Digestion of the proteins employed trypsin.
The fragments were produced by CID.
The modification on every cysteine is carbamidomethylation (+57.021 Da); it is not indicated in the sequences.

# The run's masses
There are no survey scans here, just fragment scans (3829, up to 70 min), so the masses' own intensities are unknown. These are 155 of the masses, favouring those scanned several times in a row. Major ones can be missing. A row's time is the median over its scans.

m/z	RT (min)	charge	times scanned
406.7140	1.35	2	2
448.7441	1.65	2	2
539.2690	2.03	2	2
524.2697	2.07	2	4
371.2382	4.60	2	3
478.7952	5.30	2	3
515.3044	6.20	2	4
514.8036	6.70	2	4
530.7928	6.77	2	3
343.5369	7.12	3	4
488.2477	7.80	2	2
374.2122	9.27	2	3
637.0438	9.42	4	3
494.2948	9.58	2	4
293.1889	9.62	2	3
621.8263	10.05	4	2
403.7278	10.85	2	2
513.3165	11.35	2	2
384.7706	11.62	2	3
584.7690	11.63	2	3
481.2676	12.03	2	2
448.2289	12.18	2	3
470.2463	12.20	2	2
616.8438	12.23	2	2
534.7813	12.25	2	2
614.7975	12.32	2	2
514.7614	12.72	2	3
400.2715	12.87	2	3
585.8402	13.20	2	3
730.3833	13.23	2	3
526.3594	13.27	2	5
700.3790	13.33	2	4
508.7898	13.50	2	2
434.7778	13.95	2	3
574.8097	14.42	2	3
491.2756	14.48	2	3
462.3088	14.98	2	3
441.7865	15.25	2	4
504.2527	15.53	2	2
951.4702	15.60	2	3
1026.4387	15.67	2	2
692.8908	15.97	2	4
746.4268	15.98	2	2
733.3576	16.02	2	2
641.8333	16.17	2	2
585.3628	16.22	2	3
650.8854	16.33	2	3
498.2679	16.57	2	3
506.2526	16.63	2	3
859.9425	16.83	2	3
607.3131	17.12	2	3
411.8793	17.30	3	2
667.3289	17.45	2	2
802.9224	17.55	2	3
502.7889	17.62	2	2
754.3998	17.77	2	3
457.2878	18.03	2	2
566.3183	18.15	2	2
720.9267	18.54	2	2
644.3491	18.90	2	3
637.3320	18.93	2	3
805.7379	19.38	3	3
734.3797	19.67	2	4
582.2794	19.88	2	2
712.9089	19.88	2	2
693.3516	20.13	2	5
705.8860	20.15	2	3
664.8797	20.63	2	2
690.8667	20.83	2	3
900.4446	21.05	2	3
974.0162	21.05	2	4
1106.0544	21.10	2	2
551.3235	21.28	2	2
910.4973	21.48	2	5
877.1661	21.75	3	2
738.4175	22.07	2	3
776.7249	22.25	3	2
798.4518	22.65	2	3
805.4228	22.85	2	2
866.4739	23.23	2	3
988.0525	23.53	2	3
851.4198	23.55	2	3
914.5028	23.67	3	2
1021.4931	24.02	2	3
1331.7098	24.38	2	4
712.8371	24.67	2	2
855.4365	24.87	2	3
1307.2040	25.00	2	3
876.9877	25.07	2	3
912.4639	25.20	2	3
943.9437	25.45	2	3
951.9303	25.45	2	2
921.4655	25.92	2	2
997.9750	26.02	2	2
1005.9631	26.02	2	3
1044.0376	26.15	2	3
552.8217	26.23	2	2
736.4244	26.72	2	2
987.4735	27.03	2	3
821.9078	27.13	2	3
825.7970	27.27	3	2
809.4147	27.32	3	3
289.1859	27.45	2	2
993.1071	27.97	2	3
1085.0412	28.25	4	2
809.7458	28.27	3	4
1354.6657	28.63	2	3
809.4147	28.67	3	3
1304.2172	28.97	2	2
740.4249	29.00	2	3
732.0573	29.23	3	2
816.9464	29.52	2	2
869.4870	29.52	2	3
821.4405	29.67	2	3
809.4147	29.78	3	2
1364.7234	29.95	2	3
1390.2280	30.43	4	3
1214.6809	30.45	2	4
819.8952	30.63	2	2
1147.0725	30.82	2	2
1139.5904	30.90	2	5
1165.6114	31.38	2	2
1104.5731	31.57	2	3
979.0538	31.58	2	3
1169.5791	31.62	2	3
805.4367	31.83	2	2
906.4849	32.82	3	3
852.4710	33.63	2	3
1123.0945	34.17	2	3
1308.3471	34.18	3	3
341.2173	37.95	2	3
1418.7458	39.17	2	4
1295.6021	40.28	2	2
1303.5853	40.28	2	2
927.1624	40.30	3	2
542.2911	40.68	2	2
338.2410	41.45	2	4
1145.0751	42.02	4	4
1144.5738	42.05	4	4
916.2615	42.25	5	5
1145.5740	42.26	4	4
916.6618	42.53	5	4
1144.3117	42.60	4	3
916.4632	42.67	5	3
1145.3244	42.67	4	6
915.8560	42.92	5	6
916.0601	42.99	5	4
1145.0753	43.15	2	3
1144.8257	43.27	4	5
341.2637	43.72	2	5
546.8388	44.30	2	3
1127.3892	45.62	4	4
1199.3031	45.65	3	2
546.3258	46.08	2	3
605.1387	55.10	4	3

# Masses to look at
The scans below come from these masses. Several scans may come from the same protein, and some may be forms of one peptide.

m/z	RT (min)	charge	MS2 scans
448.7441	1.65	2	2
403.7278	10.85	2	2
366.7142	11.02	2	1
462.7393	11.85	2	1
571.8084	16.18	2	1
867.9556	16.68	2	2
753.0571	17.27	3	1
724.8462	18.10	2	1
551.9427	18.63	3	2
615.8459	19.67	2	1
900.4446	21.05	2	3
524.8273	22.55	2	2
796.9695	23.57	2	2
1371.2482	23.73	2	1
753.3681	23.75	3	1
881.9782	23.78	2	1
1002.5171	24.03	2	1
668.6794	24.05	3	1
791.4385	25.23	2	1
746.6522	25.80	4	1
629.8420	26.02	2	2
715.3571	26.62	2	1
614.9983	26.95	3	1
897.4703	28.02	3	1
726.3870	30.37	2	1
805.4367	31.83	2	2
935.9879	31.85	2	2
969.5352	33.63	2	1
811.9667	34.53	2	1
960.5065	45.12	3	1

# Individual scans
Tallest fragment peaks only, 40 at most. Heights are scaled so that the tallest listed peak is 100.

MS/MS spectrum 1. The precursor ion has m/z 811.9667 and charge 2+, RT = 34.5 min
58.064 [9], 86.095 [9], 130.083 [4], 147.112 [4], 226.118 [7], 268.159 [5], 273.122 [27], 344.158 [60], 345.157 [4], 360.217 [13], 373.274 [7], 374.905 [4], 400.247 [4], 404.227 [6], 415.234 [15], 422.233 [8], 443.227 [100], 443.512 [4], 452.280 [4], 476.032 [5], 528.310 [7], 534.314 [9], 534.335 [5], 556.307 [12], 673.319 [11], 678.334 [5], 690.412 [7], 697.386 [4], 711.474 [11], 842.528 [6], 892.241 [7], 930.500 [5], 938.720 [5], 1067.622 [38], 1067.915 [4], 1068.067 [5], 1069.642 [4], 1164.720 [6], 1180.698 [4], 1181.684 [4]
Best match: (fo)-FPAVLPQMPLQLIK
Probability: 90%
Assignments: 86.095 imm. L/I, 130.083 y1-NH3, 147.112 y1, 226.118 internal-PQ, 273.122 b2, 344.158 b3, 373.274 y3, 415.234 a4, 443.227 b4, 534.314 y9++, 556.307 b5, 711.474 y6, 1067.622 y9, 1180.698 y10

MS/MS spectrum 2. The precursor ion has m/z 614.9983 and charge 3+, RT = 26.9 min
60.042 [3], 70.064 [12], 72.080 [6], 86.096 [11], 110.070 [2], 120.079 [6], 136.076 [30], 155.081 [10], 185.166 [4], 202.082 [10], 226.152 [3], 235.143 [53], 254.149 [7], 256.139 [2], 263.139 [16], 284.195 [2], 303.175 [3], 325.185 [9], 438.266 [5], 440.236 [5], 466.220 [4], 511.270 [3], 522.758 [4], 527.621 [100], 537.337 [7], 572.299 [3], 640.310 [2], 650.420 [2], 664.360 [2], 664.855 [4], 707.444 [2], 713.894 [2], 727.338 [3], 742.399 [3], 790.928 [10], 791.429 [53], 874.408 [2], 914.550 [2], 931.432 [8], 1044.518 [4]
Best match: YVPGVALVLGFSEAHQR
Probability: 99%
Assignments: 70.064 imm. P, 72.080 imm. V, 86.096 imm. L/I, 110.070 imm. H, 120.079 imm. F, 136.076 imm. Y, 155.081 internal-PG, 235.143 a2, 254.149 internal-VPG, 256.139 y4++, 263.139 b2, 284.195 internal-VAL, 303.175 y2, 325.185 internal-PGVA, 438.266 internal-PGVAL, 440.236 y3, 466.220 y8++, 511.270 y4, 522.758 y9++, 527.621 y15+++, 537.337 internal-PGVALV, 572.299 y10++, 640.310 y5, 664.360 y12++, 664.855 y12++ iso1, 713.894 y13++, 727.338 y6, 742.399 y14++, 790.928 y15++, 874.408 y7, 931.432 y8, 1044.518 y9

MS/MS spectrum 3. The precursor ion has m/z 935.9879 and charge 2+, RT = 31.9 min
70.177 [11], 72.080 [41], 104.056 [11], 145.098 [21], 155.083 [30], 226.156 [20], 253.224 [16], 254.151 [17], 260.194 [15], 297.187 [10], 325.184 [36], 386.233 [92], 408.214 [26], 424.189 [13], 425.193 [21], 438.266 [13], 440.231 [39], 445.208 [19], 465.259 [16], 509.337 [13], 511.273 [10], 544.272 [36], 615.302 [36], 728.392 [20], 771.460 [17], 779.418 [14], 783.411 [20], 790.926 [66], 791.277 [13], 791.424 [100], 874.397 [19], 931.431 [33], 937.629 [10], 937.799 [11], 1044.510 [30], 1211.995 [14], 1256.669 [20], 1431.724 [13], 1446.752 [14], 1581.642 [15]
Compared with scan 2, this peptide measures about 27.99 Da heavier. Recurring here: that scan's y3, y4, y7, y8, y9 and y15++.
Best match: (fo)-YVPGVALVLGFSEAHQR
Probability: 90%
Assignments: 72.080 imm. V, 325.184 internal-PGVA, 438.266 internal-PGVAL, 440.231 y3, 445.208 b4, 511.273 y4, 544.272 b5, 615.302 b6, 728.392 b7, 790.926 y15++, 791.424 y15++ iso1, 874.397 y7, 931.431 y8, 1044.510 y9, 1256.669 y11, 1431.724 b14

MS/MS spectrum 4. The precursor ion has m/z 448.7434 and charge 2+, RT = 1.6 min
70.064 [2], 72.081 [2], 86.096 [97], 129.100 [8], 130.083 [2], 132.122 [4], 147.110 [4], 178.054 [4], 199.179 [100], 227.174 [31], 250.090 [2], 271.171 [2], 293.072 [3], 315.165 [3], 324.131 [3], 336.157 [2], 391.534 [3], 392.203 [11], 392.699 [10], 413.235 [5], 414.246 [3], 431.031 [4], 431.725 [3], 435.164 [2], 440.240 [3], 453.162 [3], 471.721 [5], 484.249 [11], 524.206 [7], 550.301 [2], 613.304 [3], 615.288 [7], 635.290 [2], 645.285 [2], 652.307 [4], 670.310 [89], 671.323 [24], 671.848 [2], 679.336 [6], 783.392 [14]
Best match: LIGEHEAK
Probability: 99%
Assignments: 86.096 imm. L/I, 129.100 y1-H2O, 130.083 y1-NH3, 147.110 y1, 199.179 a2, 227.174 b2, 324.131 internal-GEH, 392.203 y7++, 413.235 b4, 484.249 y4, 550.301 b5, 652.307 y6-H2O, 670.310 y6, 679.336 b6, 783.392 y7

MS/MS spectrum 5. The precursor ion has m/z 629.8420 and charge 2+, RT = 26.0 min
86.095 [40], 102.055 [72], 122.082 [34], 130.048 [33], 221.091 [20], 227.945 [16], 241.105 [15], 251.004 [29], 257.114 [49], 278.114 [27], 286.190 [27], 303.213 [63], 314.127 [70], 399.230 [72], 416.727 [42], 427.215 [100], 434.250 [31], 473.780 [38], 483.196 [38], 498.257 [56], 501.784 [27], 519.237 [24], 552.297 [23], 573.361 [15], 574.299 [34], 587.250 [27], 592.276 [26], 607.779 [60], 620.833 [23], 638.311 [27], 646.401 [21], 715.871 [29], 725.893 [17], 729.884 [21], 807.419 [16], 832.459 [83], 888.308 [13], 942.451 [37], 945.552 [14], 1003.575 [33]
Best match: (fo)-VEGLADVIMKR
Probability: 90%
Assignments: 86.095 imm. L/I, 102.055 imm. E, 257.114 b2, 286.190 y2-NH3, 303.213 y2, 314.127 b3, 427.215 b4, 434.250 y3, 498.257 b5, 501.784 y9++, 620.833 precursor-H2O++, 646.401 y5, 807.419 b8-H2O, 832.459 y7, 945.552 y8

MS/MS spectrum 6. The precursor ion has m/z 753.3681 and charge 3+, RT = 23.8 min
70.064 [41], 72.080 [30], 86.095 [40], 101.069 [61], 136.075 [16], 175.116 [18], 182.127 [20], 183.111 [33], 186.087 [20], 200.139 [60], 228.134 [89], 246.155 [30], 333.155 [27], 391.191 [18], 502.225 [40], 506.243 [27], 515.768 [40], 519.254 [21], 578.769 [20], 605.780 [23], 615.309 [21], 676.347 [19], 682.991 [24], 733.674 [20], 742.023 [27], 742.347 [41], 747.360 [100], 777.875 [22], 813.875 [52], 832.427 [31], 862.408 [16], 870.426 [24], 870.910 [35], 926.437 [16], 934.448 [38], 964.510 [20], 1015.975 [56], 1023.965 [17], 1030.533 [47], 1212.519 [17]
Best match: QVYQISPFNEPTGVAVMEAR, carrying a sodium ion in place of a proton (+21.982 Da) at an undetermined site
Probability: 90%
Assignments: 70.064 imm. P, 72.080 imm. V, 86.095 imm. L/I, 101.069 a1, 136.075 imm. Y, 175.116 y1, 200.139 a2, 228.134 b2, 246.155 y2, 391.191 b3, 502.225 b4-NH3, 506.243 y4, 515.768 y10++, 519.254 b4, 615.309 b5-NH3, 676.347 y6, 747.360 precursor-H2O+++, 813.875 y15++, 832.427 y8, 870.426 y16++, 934.448 y17++, 1015.975 y18++, 1030.533 y10

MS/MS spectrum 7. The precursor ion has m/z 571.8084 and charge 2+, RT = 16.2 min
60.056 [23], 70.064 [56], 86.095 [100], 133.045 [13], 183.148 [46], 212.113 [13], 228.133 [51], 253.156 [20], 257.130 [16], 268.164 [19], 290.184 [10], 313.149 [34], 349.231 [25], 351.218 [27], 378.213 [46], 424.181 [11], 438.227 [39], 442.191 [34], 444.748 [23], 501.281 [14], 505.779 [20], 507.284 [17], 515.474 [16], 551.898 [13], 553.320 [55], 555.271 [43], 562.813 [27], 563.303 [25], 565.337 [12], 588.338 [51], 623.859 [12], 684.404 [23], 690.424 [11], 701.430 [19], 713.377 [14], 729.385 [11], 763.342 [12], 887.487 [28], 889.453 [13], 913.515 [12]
Best match: (fo)-NIGELGVEKR
Probability: 30%
Assignments: 86.095 imm. L/I, 228.133 a2, 313.149 b3, 351.218 y6++, 424.181 b4-H2O, 442.191 b4, 555.271 b5, 562.813 precursor-H2O++, 563.303 precursor-NH3++, 588.338 y5, 684.404 y6-NH3, 701.430 y6, 887.487 y8

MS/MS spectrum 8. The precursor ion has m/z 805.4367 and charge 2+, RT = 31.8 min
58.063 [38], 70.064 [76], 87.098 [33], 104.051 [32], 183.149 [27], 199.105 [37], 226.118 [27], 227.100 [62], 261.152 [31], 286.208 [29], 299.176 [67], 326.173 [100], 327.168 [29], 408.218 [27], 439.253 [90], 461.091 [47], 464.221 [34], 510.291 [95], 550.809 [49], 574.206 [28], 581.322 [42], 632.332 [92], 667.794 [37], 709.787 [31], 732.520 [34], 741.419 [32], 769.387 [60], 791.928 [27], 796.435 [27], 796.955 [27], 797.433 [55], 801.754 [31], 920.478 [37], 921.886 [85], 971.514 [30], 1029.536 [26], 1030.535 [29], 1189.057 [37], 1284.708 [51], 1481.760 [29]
Best match: (fo)-TPVLAAFLHGISNNK
Probability: 90%
Assignments: 70.064 imm. P, 199.105 a2, 227.100 b2, 261.152 y2, 326.173 b3, 439.253 b4, 510.291 b5, 581.322 b6, 632.332 y6, 769.387 y7, 796.435 precursor-H2O++, 1029.536 y9, 1030.535 y9 iso1, 1284.708 y12

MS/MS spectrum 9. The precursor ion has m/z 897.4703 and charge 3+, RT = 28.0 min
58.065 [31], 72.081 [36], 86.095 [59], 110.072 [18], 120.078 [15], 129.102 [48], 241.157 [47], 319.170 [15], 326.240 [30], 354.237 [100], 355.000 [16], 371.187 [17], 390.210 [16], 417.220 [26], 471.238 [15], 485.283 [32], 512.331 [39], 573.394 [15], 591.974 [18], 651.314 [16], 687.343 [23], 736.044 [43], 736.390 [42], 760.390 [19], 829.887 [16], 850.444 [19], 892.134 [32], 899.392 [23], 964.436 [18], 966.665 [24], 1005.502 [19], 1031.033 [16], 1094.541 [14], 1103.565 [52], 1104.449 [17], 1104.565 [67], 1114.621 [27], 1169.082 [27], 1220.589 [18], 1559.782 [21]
Best match: (fo)-IVLMPVHTDADIDKIQLEIQAGSR
Probability: 40%
Assignments: 72.081 imm. V, 86.095 imm. L/I, 110.072 imm. H, 241.157 b2, 319.170 y3, 326.240 a3, 354.237 b3, 371.187 internal-QLE, 390.210 y4, 485.283 b4, 760.390 y7, 850.444 y23+++, 1005.502 y18++, 1103.565 y20++, 1114.621 y10, 1169.082 y21++, 1220.589 b11, 1559.782 b14-NH3

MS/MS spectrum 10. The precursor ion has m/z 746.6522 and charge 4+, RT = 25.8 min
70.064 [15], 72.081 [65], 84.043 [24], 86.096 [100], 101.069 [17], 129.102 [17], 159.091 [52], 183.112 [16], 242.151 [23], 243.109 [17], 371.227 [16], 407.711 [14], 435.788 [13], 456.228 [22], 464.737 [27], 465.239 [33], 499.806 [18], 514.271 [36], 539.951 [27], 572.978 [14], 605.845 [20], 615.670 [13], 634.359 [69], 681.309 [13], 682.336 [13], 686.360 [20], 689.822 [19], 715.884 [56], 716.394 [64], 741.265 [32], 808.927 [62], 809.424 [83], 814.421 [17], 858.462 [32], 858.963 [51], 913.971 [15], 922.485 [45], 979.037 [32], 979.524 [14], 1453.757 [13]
Best match: no reliable match

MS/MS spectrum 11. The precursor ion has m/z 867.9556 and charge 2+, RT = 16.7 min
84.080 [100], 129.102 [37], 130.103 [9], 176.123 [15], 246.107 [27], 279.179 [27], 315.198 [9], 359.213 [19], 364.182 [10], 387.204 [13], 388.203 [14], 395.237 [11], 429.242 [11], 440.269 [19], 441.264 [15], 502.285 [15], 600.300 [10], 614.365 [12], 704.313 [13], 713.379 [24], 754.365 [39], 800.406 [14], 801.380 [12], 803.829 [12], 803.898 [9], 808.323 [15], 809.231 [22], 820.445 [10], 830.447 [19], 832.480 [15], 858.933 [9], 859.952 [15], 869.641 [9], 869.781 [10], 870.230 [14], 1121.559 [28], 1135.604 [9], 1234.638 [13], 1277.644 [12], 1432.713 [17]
Best match: KVCLLSYASLCHKR
Probability: 99%
Assignments: 84.080 imm. K-NH3, 364.182 internal-LSY, 387.204 internal-CLL, 388.203 b3, 440.269 y3, 600.300 y4, 614.365 b5, 713.379 y5, 754.365 y12++, 800.406 y6, 803.898 y13++, 858.933 precursor-H2O++, 1121.559 y9, 1135.604 b10, 1234.638 y10, 1277.644 b11-H2O, 1432.713 b12

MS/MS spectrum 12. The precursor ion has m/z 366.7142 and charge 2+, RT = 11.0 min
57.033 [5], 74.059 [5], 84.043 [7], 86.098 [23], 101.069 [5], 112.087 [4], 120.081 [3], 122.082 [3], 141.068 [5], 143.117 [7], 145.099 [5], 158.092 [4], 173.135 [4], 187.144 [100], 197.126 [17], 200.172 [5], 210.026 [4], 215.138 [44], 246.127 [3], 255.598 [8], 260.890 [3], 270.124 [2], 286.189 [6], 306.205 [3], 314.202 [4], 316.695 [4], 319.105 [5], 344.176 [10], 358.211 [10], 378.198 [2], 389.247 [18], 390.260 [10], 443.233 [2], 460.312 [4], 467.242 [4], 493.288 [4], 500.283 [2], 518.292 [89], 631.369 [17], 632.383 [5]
Best match: TLVGSQK
Probability: 60%
Assignments: 74.059 a1, 84.043 imm. Q-NH3, 86.098 imm. L/I, 187.144 a2, 197.126 b2-H2O, 215.138 b2, 314.202 b3, 500.283 y5-H2O, 518.292 y5, 631.369 y6

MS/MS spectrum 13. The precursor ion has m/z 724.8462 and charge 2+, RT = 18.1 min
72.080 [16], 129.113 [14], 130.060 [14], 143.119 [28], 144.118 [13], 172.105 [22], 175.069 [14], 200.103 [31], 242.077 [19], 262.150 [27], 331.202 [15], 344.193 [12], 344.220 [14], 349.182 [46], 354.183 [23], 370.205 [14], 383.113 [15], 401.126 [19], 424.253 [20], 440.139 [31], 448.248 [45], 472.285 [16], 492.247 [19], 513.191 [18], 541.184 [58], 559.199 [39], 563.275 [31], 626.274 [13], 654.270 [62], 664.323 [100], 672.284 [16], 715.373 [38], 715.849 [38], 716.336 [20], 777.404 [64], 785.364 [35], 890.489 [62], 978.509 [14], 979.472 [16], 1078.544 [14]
Best match: (pyro)-QSDSGTLITDVSSR
Probability: 99%
Assignments: 72.080 imm. V, 129.113 imm. R, 175.069 internal-SS, 262.150 y2, 349.182 y3, 383.113 b4-H2O, 401.126 b4, 440.139 b5-H2O, 448.248 y4, 541.184 b6-H2O, 559.199 b6, 563.275 y5, 654.270 b7-H2O, 664.323 y6, 672.284 b7, 716.336 precursor-NH3++, 777.404 y7, 785.364 b8, 890.489 y8

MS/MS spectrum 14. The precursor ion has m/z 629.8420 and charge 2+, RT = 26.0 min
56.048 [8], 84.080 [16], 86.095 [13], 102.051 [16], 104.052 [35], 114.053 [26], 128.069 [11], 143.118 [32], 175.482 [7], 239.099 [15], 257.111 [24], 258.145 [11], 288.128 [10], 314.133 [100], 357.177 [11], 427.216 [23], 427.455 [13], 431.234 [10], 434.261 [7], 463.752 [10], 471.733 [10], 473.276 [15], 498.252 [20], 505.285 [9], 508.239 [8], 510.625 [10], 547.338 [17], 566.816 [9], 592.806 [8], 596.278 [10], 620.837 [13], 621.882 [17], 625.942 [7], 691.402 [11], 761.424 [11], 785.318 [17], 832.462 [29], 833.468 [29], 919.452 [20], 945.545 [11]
The same precursor as scan 5 and at about the same time. Shared peaks include that scan's b2, b3, b4, b5, y3, y7 and y8.
Best match: (fo)-VEGLADVIMKR
Probability: 90%
Assignments: 84.080 imm. K-NH3, 86.095 imm. L/I, 104.052 imm. M, 128.069 b1, 239.099 b2-H2O, 257.111 b2, 314.133 b3, 427.216 b4, 434.261 y3, 473.276 y8++, 498.252 b5, 547.338 y4, 620.837 precursor-H2O++, 761.424 y6, 832.462 y7, 833.468 y7 iso1, 945.545 y8

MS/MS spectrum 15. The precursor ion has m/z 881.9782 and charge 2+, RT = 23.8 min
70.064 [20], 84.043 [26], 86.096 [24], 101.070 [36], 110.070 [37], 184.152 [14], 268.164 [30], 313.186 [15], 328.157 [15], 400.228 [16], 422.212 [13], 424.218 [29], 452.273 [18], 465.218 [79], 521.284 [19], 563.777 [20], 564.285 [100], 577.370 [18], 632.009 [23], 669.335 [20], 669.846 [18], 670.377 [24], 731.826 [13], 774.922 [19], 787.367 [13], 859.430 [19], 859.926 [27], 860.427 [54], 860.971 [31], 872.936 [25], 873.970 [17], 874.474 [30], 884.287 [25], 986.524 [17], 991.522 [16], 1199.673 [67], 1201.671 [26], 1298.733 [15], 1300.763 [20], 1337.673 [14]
Best match: (carb)-VNAHVPVNVVATIQMK
Probability: 40%
Assignments: 70.064 imm. P, 84.043 imm. Q-NH3, 86.096 imm. L/I, 101.070 imm. Q, 110.070 imm. H, 313.186 internal-VNV, 328.157 b3, 422.212 internal-NAHV, 465.218 b4, 564.285 b5, 670.377 b13-H2O++, 986.524 y9-NH3, 1199.673 y11, 1298.733 y12

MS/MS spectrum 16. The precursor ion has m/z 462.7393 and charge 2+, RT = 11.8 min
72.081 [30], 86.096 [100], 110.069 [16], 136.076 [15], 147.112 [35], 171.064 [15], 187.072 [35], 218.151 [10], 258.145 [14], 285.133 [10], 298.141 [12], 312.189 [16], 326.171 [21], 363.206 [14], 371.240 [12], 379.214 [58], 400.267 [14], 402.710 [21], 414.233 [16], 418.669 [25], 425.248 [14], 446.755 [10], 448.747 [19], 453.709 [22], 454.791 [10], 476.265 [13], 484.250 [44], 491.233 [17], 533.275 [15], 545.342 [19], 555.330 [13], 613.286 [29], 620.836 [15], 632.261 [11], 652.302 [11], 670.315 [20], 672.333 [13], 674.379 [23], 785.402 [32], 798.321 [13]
Against scan 4, the neutral mass is about 27.99 Da heavier. Recurring here: scan 4's y1, y4 and y6.
Best match: (fo)-LIGEHEAK
Probability: 90%
Assignments: 86.096 imm. L/I, 110.069 imm. H, 147.112 y1, 218.151 y2, 298.141 y5-H2O++, 312.189 b3, 484.250 y4, 613.286 y5, 652.302 y6-H2O, 670.315 y6

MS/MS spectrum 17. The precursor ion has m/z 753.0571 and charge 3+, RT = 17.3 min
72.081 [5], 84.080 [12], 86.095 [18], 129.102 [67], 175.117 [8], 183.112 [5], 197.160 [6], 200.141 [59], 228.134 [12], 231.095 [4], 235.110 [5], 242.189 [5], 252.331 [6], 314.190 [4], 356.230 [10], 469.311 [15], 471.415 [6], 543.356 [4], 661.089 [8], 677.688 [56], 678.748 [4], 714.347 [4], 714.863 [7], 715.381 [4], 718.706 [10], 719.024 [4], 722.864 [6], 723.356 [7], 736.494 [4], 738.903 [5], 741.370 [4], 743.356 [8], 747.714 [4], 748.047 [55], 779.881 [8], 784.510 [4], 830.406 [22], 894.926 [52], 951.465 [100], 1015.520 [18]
Best match: NLKIETNPCREETEIVVGR
Probability: 90%
Assignments: 72.081 imm. V, 84.080 imm. K-NH3, 86.095 imm. L/I, 175.117 y1, 200.141 a2, 228.134 b2, 231.095 internal-ET, 356.230 b3, 469.311 b4, 543.356 y5, 714.347 y12-NH3++, 722.864 y12++, 779.881 y13++, 830.406 y14++, 894.926 y15++, 951.465 y16++, 1015.520 y17++

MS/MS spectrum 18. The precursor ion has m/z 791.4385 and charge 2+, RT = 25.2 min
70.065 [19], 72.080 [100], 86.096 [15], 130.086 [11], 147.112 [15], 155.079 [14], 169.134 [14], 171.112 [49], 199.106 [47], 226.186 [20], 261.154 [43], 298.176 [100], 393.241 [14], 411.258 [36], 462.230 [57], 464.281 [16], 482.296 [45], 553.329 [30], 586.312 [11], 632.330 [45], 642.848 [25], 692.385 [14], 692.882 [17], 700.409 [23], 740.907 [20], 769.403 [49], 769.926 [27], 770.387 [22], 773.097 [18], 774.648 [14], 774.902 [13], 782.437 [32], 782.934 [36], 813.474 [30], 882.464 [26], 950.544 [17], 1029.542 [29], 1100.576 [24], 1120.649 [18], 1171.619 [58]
Compared with scan 8, this peptide measures about 28.00 Da lighter. Recurring here: that scan's y2, y6, y7 and y9. Shifted by that mass: that scan's b2 to 199.106, b3 to 298.176, b4 to 411.258, b5 to 482.296, b6 to 553.329.
Best match: TPVLAAFLHGISNNK
Probability: 99%
Assignments: 70.065 imm. P, 72.080 imm. V, 86.096 imm. L/I, 130.086 y1-NH3, 147.112 y1, 171.112 a2, 199.106 b2, 261.154 y2, 298.176 b3, 393.241 b4-H2O, 411.258 b4, 462.230 y4, 464.281 b5-H2O, 482.296 b5, 553.329 b6, 586.312 y11++, 632.330 y6, 642.848 y12++, 692.385 y13++, 692.882 y13++ iso1, 700.409 b7, 740.907 y14++, 769.403 y7, 782.437 precursor-H2O++, 782.934 precursor-NH3++, 813.474 b8, 882.464 y8, 950.544 b9, 1029.542 y9, 1100.576 y10, 1120.649 b11, 1171.619 y11

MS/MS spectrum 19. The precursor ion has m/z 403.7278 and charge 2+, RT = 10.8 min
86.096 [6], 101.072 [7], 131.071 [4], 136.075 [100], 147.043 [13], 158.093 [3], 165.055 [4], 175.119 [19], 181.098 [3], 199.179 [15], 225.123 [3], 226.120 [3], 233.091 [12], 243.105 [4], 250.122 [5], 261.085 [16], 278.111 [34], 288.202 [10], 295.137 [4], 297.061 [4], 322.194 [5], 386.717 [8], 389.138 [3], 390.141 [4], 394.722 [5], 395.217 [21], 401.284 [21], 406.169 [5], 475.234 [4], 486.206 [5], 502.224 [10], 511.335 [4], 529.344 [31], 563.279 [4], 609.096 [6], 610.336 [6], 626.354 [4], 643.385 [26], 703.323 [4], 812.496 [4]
Best match: not identified

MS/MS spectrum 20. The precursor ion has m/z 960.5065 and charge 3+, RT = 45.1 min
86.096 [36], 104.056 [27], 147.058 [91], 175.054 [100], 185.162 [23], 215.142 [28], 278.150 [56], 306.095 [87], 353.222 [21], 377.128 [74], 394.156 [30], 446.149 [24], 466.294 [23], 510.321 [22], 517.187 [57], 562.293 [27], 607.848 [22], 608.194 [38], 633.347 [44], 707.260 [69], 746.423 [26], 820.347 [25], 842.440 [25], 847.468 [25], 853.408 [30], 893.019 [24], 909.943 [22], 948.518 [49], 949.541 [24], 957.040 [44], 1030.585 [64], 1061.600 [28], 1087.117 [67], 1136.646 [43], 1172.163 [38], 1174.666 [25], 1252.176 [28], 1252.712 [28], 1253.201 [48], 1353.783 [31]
Best match: (carb)-MMACAVIFETRPALALITTIANVAMK
Probability: 90%
Assignments: 86.096 imm. L/I, 147.058 a1, 175.054 b1, 278.150 y2, 306.095 b2, 377.128 b3, 562.293 y5, 608.194 b5, 633.347 y6, 707.260 b6, 746.423 y7, 820.347 b7, 847.468 y8, 853.408 b15++, 909.943 b16++, 948.518 y9, 957.040 y18++, 1030.585 y19++, 1061.600 y10, 1087.117 y20++, 1136.646 y21++, 1172.163 y22++, 1174.666 y11, 1252.176 y23++

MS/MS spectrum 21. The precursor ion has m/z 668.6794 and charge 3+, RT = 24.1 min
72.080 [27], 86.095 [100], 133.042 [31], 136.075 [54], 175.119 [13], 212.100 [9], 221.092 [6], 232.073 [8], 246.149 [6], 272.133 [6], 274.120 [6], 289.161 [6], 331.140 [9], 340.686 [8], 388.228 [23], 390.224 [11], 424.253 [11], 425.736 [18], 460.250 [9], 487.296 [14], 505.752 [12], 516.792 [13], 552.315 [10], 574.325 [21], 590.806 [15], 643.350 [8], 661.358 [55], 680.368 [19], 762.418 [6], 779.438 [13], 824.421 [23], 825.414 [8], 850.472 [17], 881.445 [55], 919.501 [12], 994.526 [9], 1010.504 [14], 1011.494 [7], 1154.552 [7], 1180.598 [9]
Best match: NPVLQQVACLGYSSVVNR
Probability: 95%
Assignments: 72.080 imm. V, 86.095 imm. L/I, 133.042 imm. C(cam), 136.075 imm. Y, 175.119 y1, 212.100 b2, 221.092 internal-GY, 232.073 internal-AC, 272.133 y2-NH3, 274.120 internal-CL, 289.161 y2, 331.140 internal-VAC, 388.228 y3, 424.253 b4, 487.296 y4, 552.315 b5, 574.325 y5, 643.350 y6-H2O, 661.358 y6, 680.368 b6, 762.418 b7-NH3, 779.438 b7, 824.421 y7, 850.472 b8, 881.445 y8, 994.526 y9, 1010.504 b9, 1154.552 y10, 1180.598 b11

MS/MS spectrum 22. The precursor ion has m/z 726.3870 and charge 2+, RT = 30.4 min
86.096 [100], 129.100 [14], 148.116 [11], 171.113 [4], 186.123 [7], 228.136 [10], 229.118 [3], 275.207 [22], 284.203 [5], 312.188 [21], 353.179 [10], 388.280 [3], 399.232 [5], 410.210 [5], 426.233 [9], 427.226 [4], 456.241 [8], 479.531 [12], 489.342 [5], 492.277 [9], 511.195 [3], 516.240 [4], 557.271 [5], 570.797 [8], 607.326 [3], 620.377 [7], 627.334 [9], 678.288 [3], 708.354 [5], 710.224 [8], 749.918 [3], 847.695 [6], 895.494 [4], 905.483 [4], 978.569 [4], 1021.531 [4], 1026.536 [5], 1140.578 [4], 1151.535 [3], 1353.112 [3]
Best match: (fo)-GILNMFQMTIKK
Probability: 85%
Assignments: 86.096 imm. L/I, 129.100 y1-H2O, 171.113 a2, 275.207 y2, 312.188 b3, 426.233 b4, 489.342 y4, 557.271 b5, 570.797 y9++, 620.377 y5, 627.334 y10++, 895.494 y7, 1026.536 y8, 1140.578 y9

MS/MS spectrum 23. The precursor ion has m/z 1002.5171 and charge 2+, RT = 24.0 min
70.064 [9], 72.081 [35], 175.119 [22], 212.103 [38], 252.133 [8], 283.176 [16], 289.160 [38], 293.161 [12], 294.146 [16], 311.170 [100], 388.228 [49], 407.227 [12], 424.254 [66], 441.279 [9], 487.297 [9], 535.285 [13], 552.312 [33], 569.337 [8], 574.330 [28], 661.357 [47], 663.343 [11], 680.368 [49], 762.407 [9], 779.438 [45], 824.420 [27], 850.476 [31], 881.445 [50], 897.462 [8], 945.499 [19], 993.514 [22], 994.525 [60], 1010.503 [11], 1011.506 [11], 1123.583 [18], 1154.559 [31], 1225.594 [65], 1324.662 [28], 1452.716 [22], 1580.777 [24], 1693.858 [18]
Same neutral mass as scan 21, at another charge and at about the same time. Recurring here: scan 21's y3, y4, y5, y6, y7, y8, y9 and y10.
Best match: NPVLQQVACLGYSSVVNR
Probability: 99%
Assignments: 70.064 imm. P, 72.081 imm. V, 175.119 y1, 212.103 b2, 283.176 a3, 289.160 y2, 293.161 b3-H2O, 294.146 b3-NH3, 311.170 b3, 388.228 y3, 407.227 b4-NH3, 424.254 b4, 487.297 y4, 535.285 b5-NH3, 552.312 b5, 574.330 y5, 661.357 y6, 663.343 b6-NH3, 680.368 b6, 762.407 b7-NH3, 779.438 b7, 824.420 y7, 850.476 b8, 881.445 y8, 945.499 y17++, 993.514 precursor-H2O++, 994.525 y9, 1010.503 b9, 1011.506 b9 iso1, 1123.583 b10, 1154.559 y10, 1225.594 y11, 1324.662 y12, 1452.716 y13, 1580.777 y14, 1693.858 y15

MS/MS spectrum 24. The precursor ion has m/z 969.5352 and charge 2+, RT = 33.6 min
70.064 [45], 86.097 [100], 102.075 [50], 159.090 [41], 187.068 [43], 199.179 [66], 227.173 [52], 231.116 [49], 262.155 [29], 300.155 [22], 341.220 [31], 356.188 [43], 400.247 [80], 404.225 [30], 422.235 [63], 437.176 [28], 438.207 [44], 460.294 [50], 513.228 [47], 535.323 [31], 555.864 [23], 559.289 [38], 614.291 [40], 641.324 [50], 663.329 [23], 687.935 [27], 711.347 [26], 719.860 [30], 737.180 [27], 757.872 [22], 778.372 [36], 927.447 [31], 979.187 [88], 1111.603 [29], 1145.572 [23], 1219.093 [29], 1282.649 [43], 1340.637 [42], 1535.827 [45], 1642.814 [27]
Best match: MVVTQLNLEFRFQGKK
Probability: 25%
Assignments: 86.097 imm. L/I, 231.116 b2, 460.294 y4, 559.289 b5

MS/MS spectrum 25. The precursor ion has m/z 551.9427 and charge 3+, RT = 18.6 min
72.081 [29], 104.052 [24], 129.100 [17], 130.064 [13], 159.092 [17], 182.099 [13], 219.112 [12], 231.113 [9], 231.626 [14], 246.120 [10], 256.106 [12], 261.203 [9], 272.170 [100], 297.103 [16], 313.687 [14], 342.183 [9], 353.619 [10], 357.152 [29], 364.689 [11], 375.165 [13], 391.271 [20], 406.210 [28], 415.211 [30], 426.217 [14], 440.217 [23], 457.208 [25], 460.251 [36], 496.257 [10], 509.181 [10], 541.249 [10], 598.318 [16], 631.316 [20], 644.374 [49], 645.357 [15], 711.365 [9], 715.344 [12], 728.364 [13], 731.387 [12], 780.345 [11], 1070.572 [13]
Best match: GPSHQAAMVMALTSPR
Probability: 85%
Assignments: 72.081 imm. V, 104.052 imm. M, 272.170 y2, 313.687 y6-H2O++, 460.251 y4, 541.249 b11++, 644.374 y6, 780.345 b8

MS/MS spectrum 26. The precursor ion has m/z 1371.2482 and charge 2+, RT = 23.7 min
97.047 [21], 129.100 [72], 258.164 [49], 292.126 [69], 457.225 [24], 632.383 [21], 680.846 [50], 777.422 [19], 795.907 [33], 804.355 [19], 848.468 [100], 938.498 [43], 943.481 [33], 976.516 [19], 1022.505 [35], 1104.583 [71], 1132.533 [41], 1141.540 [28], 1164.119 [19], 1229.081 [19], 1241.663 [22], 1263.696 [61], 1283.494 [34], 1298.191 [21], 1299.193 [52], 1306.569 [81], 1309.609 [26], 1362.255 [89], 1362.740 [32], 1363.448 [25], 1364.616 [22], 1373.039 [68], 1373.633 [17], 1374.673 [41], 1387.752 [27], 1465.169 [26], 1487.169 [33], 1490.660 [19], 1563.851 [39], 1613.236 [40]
Best match: KFLPGYAAGASELPLKVHETAVMALK
Probability: 60%
Assignments: 129.100 y1-H2O, 258.164 b2-H2O, 292.126 internal-GYA, 632.383 y6, 777.422 b7, 848.468 b8, 976.516 b10, 1241.663 b24++, 1298.191 b25++, 1362.255 precursor-H2O++, 1362.740 precursor-NH3++

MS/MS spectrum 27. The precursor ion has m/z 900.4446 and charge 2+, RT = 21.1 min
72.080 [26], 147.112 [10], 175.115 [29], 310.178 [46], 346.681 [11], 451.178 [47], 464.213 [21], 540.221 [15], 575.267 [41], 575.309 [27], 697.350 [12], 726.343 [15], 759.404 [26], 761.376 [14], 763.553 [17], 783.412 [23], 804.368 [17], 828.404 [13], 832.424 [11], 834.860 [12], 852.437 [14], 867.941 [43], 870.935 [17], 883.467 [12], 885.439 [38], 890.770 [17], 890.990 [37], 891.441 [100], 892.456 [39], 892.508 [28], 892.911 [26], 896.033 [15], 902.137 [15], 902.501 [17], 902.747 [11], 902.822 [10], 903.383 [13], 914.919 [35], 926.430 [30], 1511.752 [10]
Best match: EALQPIHDLADEAISR and a sodium ion in place of a proton (+21.982 Da), position not fixed by the fragments
Probability: 35%
Assignments: 464.213 b4, 575.309 y5, 761.376 y7, 891.441 precursor-H2O++, 926.430 b8

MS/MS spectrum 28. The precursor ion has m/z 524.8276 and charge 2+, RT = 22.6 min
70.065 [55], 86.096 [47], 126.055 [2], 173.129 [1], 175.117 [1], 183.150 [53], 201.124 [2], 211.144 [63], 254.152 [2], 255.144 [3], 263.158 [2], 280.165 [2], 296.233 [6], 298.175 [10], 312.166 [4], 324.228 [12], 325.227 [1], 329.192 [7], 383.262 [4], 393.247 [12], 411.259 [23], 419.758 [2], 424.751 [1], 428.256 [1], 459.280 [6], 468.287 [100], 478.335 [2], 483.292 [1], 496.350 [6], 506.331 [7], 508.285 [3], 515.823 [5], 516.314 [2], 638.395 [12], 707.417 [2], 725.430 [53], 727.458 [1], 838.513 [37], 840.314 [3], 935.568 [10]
Best match: LPLSLPVGPR
Probability: 99%
Assignments: 70.065 imm. P, 86.096 imm. L/I, 173.129 internal-LS-CO, 175.117 y1, 183.150 a2, 201.124 internal-LS, 211.144 b2, 254.152 internal-PVG, 255.144 y2-NH3, 263.158 y5++, 280.165 internal-PLS-H2O, 296.233 a3, 298.175 internal-PLS, 312.166 y3-NH3, 324.228 b3, 329.192 y3, 383.262 a4, 393.247 b4-H2O, 411.259 b4, 419.758 y8++, 428.256 y4, 459.280 y9-H2O++, 468.287 y9++, 506.331 b5-H2O, 508.285 y5-NH3, 515.823 precursor-H2O++, 516.314 precursor-NH3++, 638.395 y6, 707.417 y7-H2O, 725.430 y7, 838.513 y8, 935.568 y9

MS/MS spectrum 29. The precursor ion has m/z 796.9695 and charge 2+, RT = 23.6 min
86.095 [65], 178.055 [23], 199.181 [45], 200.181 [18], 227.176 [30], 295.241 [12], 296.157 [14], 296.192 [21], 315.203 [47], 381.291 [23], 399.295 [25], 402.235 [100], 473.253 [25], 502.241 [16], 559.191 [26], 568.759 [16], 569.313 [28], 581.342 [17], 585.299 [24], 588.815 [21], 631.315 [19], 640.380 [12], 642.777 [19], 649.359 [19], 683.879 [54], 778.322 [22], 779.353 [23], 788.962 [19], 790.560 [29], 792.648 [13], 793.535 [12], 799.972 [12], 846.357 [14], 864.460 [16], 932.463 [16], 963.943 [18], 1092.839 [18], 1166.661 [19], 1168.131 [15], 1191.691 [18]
Best match: LLSISNTLHLVSPAK
Probability: 90%
Assignments: 86.095 imm. L/I, 199.181 a2, 227.176 b2, 296.192 b3-H2O, 315.203 y3, 402.235 y4, 640.380 y12++, 683.879 y13++, 1166.661 y11, 1191.691 b11

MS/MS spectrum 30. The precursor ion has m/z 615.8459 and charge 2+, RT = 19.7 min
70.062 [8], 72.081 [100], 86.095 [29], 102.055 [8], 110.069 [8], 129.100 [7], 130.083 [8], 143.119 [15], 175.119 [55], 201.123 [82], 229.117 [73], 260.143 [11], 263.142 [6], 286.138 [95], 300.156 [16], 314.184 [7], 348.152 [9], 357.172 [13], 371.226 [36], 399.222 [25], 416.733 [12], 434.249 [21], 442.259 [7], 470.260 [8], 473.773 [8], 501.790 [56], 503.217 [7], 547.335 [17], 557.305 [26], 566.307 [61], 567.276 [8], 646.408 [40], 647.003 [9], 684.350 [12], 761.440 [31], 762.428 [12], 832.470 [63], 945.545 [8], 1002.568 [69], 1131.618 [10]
Relative to scan 5, this peptide measures about 27.99 Da lighter. Shared peaks include that scan's y3, y5, y7, y8 and y9++. Moved by the same mass: that scan's b2 to 229.117, b3 to 286.138, b4 to 399.222, b5 to 470.260.
Best match: VEGLADVIMKR
Probability: 99%
Assignments: 72.081 imm. V, 86.095 imm. L/I, 102.055 imm. E, 175.119 y1, 201.123 a2, 229.117 b2, 260.143 internal-MK, 286.138 b3, 300.156 internal-EGL, 357.172 internal-GLAD, 371.226 a4, 399.222 b4, 416.733 y7++, 434.249 y3, 470.260 b5, 501.790 y9++, 547.335 y4, 557.305 y10-H2O++, 566.307 y10++, 567.276 b6-H2O, 646.408 y5, 684.350 b7, 761.440 y6, 832.470 y7, 945.545 y8, 1002.568 y9, 1131.618 y10

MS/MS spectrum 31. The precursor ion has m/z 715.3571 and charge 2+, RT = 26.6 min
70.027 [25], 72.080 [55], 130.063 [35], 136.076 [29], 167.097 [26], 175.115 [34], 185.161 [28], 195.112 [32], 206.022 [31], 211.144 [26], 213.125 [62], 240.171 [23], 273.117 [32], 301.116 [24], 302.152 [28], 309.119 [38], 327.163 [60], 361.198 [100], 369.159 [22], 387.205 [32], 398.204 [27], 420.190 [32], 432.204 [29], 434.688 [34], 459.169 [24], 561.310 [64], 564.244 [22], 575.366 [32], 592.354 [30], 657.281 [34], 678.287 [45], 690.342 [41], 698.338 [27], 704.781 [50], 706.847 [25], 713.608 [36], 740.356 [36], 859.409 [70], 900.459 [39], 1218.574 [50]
Best match: (fo)-IANADNLESIWR
Probability: 90%
Assignments: 195.112 b2-H2O, 213.125 b2, 301.116 internal-NAD, 327.163 b3, 361.198 y2, 387.205 internal-SIW, 398.204 b4, 561.310 y4, 706.847 precursor-NH3++, 740.356 b7, 900.459 y7-NH3

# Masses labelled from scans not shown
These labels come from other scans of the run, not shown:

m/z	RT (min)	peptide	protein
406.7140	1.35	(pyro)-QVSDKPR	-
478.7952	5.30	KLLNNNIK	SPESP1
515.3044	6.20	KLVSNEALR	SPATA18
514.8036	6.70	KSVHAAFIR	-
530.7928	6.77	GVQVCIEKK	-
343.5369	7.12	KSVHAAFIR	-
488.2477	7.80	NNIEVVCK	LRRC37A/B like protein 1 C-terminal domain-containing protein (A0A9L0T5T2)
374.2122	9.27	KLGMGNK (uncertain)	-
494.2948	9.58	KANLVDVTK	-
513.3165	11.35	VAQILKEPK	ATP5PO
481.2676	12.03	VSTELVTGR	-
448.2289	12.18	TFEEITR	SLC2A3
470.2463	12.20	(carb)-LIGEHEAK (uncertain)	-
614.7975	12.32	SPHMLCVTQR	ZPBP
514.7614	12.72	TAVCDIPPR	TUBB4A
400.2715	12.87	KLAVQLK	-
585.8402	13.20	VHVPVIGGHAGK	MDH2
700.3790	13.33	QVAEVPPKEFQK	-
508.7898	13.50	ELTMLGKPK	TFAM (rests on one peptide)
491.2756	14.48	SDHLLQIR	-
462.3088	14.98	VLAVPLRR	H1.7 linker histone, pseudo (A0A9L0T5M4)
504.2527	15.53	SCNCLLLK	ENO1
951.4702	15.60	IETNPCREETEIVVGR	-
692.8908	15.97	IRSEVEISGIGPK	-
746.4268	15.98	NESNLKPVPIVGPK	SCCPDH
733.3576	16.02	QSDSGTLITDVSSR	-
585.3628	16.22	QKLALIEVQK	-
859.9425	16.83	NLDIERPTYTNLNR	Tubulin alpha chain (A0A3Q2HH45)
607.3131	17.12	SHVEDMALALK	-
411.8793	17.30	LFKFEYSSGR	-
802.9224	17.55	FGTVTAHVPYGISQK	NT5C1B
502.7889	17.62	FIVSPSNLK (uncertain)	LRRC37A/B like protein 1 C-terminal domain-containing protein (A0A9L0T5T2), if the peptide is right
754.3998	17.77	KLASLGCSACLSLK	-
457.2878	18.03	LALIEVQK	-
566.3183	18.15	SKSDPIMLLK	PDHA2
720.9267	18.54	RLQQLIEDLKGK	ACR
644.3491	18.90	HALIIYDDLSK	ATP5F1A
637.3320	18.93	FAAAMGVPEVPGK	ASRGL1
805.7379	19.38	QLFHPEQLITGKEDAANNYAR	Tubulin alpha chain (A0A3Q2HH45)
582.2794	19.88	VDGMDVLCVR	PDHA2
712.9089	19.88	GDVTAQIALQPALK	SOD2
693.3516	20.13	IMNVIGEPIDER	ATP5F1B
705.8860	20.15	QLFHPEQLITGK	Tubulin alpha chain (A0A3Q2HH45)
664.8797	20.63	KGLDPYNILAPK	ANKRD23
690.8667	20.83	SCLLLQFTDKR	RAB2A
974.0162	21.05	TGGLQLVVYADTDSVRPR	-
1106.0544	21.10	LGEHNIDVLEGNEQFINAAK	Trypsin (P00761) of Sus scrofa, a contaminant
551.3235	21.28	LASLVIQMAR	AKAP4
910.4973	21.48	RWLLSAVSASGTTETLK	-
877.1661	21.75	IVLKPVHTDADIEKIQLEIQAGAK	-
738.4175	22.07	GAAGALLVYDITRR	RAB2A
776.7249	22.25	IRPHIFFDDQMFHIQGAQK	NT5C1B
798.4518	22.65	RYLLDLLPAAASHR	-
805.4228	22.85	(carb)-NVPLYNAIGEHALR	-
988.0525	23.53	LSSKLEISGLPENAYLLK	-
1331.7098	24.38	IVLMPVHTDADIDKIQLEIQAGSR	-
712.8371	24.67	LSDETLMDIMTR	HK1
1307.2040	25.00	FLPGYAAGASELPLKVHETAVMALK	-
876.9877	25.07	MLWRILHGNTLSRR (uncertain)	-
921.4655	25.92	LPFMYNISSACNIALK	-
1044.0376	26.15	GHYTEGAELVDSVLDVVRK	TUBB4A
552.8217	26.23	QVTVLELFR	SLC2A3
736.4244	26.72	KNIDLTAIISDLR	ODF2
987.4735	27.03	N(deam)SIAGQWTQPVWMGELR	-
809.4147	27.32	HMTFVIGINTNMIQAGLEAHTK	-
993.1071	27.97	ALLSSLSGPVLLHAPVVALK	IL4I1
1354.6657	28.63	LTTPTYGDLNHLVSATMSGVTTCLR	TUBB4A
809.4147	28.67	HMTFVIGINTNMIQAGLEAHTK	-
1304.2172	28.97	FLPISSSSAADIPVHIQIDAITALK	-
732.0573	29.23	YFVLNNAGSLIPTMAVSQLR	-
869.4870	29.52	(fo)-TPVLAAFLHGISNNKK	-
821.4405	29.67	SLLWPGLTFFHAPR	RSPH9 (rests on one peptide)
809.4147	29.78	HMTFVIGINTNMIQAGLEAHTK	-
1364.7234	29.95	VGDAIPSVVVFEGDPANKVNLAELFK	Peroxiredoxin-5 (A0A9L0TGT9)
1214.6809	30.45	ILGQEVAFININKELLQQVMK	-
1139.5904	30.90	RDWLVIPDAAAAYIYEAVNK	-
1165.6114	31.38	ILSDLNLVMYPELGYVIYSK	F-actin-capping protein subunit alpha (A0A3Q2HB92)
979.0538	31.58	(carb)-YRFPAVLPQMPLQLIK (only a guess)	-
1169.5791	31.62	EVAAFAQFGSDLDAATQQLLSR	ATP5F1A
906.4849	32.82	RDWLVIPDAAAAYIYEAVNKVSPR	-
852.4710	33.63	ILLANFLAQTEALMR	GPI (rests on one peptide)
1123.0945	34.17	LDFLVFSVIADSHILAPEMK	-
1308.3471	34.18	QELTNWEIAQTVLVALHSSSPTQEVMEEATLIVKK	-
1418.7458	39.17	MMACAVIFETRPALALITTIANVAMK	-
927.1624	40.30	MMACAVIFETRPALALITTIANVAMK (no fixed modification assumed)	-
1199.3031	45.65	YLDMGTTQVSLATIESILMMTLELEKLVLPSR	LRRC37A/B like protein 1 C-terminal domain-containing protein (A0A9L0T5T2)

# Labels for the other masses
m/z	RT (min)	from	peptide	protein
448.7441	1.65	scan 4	LIGEHEAK	-
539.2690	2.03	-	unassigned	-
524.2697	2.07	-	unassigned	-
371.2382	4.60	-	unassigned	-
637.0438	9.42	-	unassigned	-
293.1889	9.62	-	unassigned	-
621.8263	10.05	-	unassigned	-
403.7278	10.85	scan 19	unassigned	-
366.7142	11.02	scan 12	TLVGSQK (uncertain)	-
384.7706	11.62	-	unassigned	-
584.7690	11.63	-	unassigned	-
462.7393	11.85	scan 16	(fo)-LIGEHEAK	-
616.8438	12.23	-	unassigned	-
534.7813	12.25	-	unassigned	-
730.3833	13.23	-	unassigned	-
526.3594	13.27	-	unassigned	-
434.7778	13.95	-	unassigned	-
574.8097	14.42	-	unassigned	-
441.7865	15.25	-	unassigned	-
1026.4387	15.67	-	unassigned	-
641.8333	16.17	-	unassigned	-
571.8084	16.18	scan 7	(fo)-NIGELGVEKR (only a guess)	-
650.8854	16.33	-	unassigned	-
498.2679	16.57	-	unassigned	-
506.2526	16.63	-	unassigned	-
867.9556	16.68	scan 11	KVCLLSYASLCHKR	-
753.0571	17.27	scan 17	NLKIETNPCREETEIVVGR	-
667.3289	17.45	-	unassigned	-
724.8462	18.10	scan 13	(pyro)-QSDSGTLITDVSSR	-
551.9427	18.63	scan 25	GPSHQAAMVMALTSPR	-
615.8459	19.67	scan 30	VEGLADVIMKR	-
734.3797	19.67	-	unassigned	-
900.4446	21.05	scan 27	EALQPIHDLADEAISR plus a sodium ion in place of a proton (+21.982 Da), site not determined (only a guess)	-
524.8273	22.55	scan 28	LPLSLPVGPR	-
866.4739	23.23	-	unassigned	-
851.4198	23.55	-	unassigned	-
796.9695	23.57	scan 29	LLSISNTLHLVSPAK	-
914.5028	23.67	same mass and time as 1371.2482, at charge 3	KFLPGYAAGASELPLKVHETAVMALK (uncertain)	-
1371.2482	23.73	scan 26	KFLPGYAAGASELPLKVHETAVMALK (uncertain)	-
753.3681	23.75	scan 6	QVYQISPFNEPTGVAVMEAR and a sodium ion in place of a proton (+21.982 Da), position not fixed by the fragments	-
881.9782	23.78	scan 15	(carb)-VNAHVPVNVVATIQMK (only a guess)	-
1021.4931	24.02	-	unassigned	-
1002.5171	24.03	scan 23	NPVLQQVACLGYSSVVNR	-
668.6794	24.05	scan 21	NPVLQQVACLGYSSVVNR	-
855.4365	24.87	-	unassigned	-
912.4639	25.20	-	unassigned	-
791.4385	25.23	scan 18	TPVLAAFLHGISNNK	-
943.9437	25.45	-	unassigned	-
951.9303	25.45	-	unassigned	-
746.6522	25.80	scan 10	unassigned	-
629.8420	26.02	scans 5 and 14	(fo)-VEGLADVIMKR	-
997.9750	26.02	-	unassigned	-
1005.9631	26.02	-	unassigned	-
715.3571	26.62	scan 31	(fo)-IANADNLESIWR	-
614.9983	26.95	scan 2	YVPGVALVLGFSEAHQR	-
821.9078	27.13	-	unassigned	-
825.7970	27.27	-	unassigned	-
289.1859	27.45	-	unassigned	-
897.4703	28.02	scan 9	(fo)-IVLMPVHTDADIDKIQLEIQAGSR (only a guess)	-
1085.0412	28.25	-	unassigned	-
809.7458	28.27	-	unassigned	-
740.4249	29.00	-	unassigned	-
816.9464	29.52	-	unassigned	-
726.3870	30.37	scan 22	(fo)-GILNMFQMTIKK	-
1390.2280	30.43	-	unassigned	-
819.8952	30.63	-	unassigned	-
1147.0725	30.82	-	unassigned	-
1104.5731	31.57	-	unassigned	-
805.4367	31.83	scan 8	(fo)-TPVLAAFLHGISNNK	-
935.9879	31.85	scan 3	(fo)-YVPGVALVLGFSEAHQR	-
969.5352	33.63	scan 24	MVVTQLNLEFRFQGKK (only a guess)	-
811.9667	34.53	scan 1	(fo)-FPAVLPQMPLQLIK	-
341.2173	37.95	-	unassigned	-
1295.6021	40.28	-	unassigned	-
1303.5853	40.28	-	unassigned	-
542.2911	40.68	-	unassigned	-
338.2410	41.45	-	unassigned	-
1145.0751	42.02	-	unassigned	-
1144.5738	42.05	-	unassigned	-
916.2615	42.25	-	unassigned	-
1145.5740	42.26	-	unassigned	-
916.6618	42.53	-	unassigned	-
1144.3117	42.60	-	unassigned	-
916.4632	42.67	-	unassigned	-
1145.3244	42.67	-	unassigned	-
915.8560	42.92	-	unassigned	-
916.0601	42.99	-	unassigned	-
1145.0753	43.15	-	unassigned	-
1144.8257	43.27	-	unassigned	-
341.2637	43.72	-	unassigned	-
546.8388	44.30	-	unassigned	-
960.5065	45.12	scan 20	(carb)-MMACAVIFETRPALALITTIANVAMK	-
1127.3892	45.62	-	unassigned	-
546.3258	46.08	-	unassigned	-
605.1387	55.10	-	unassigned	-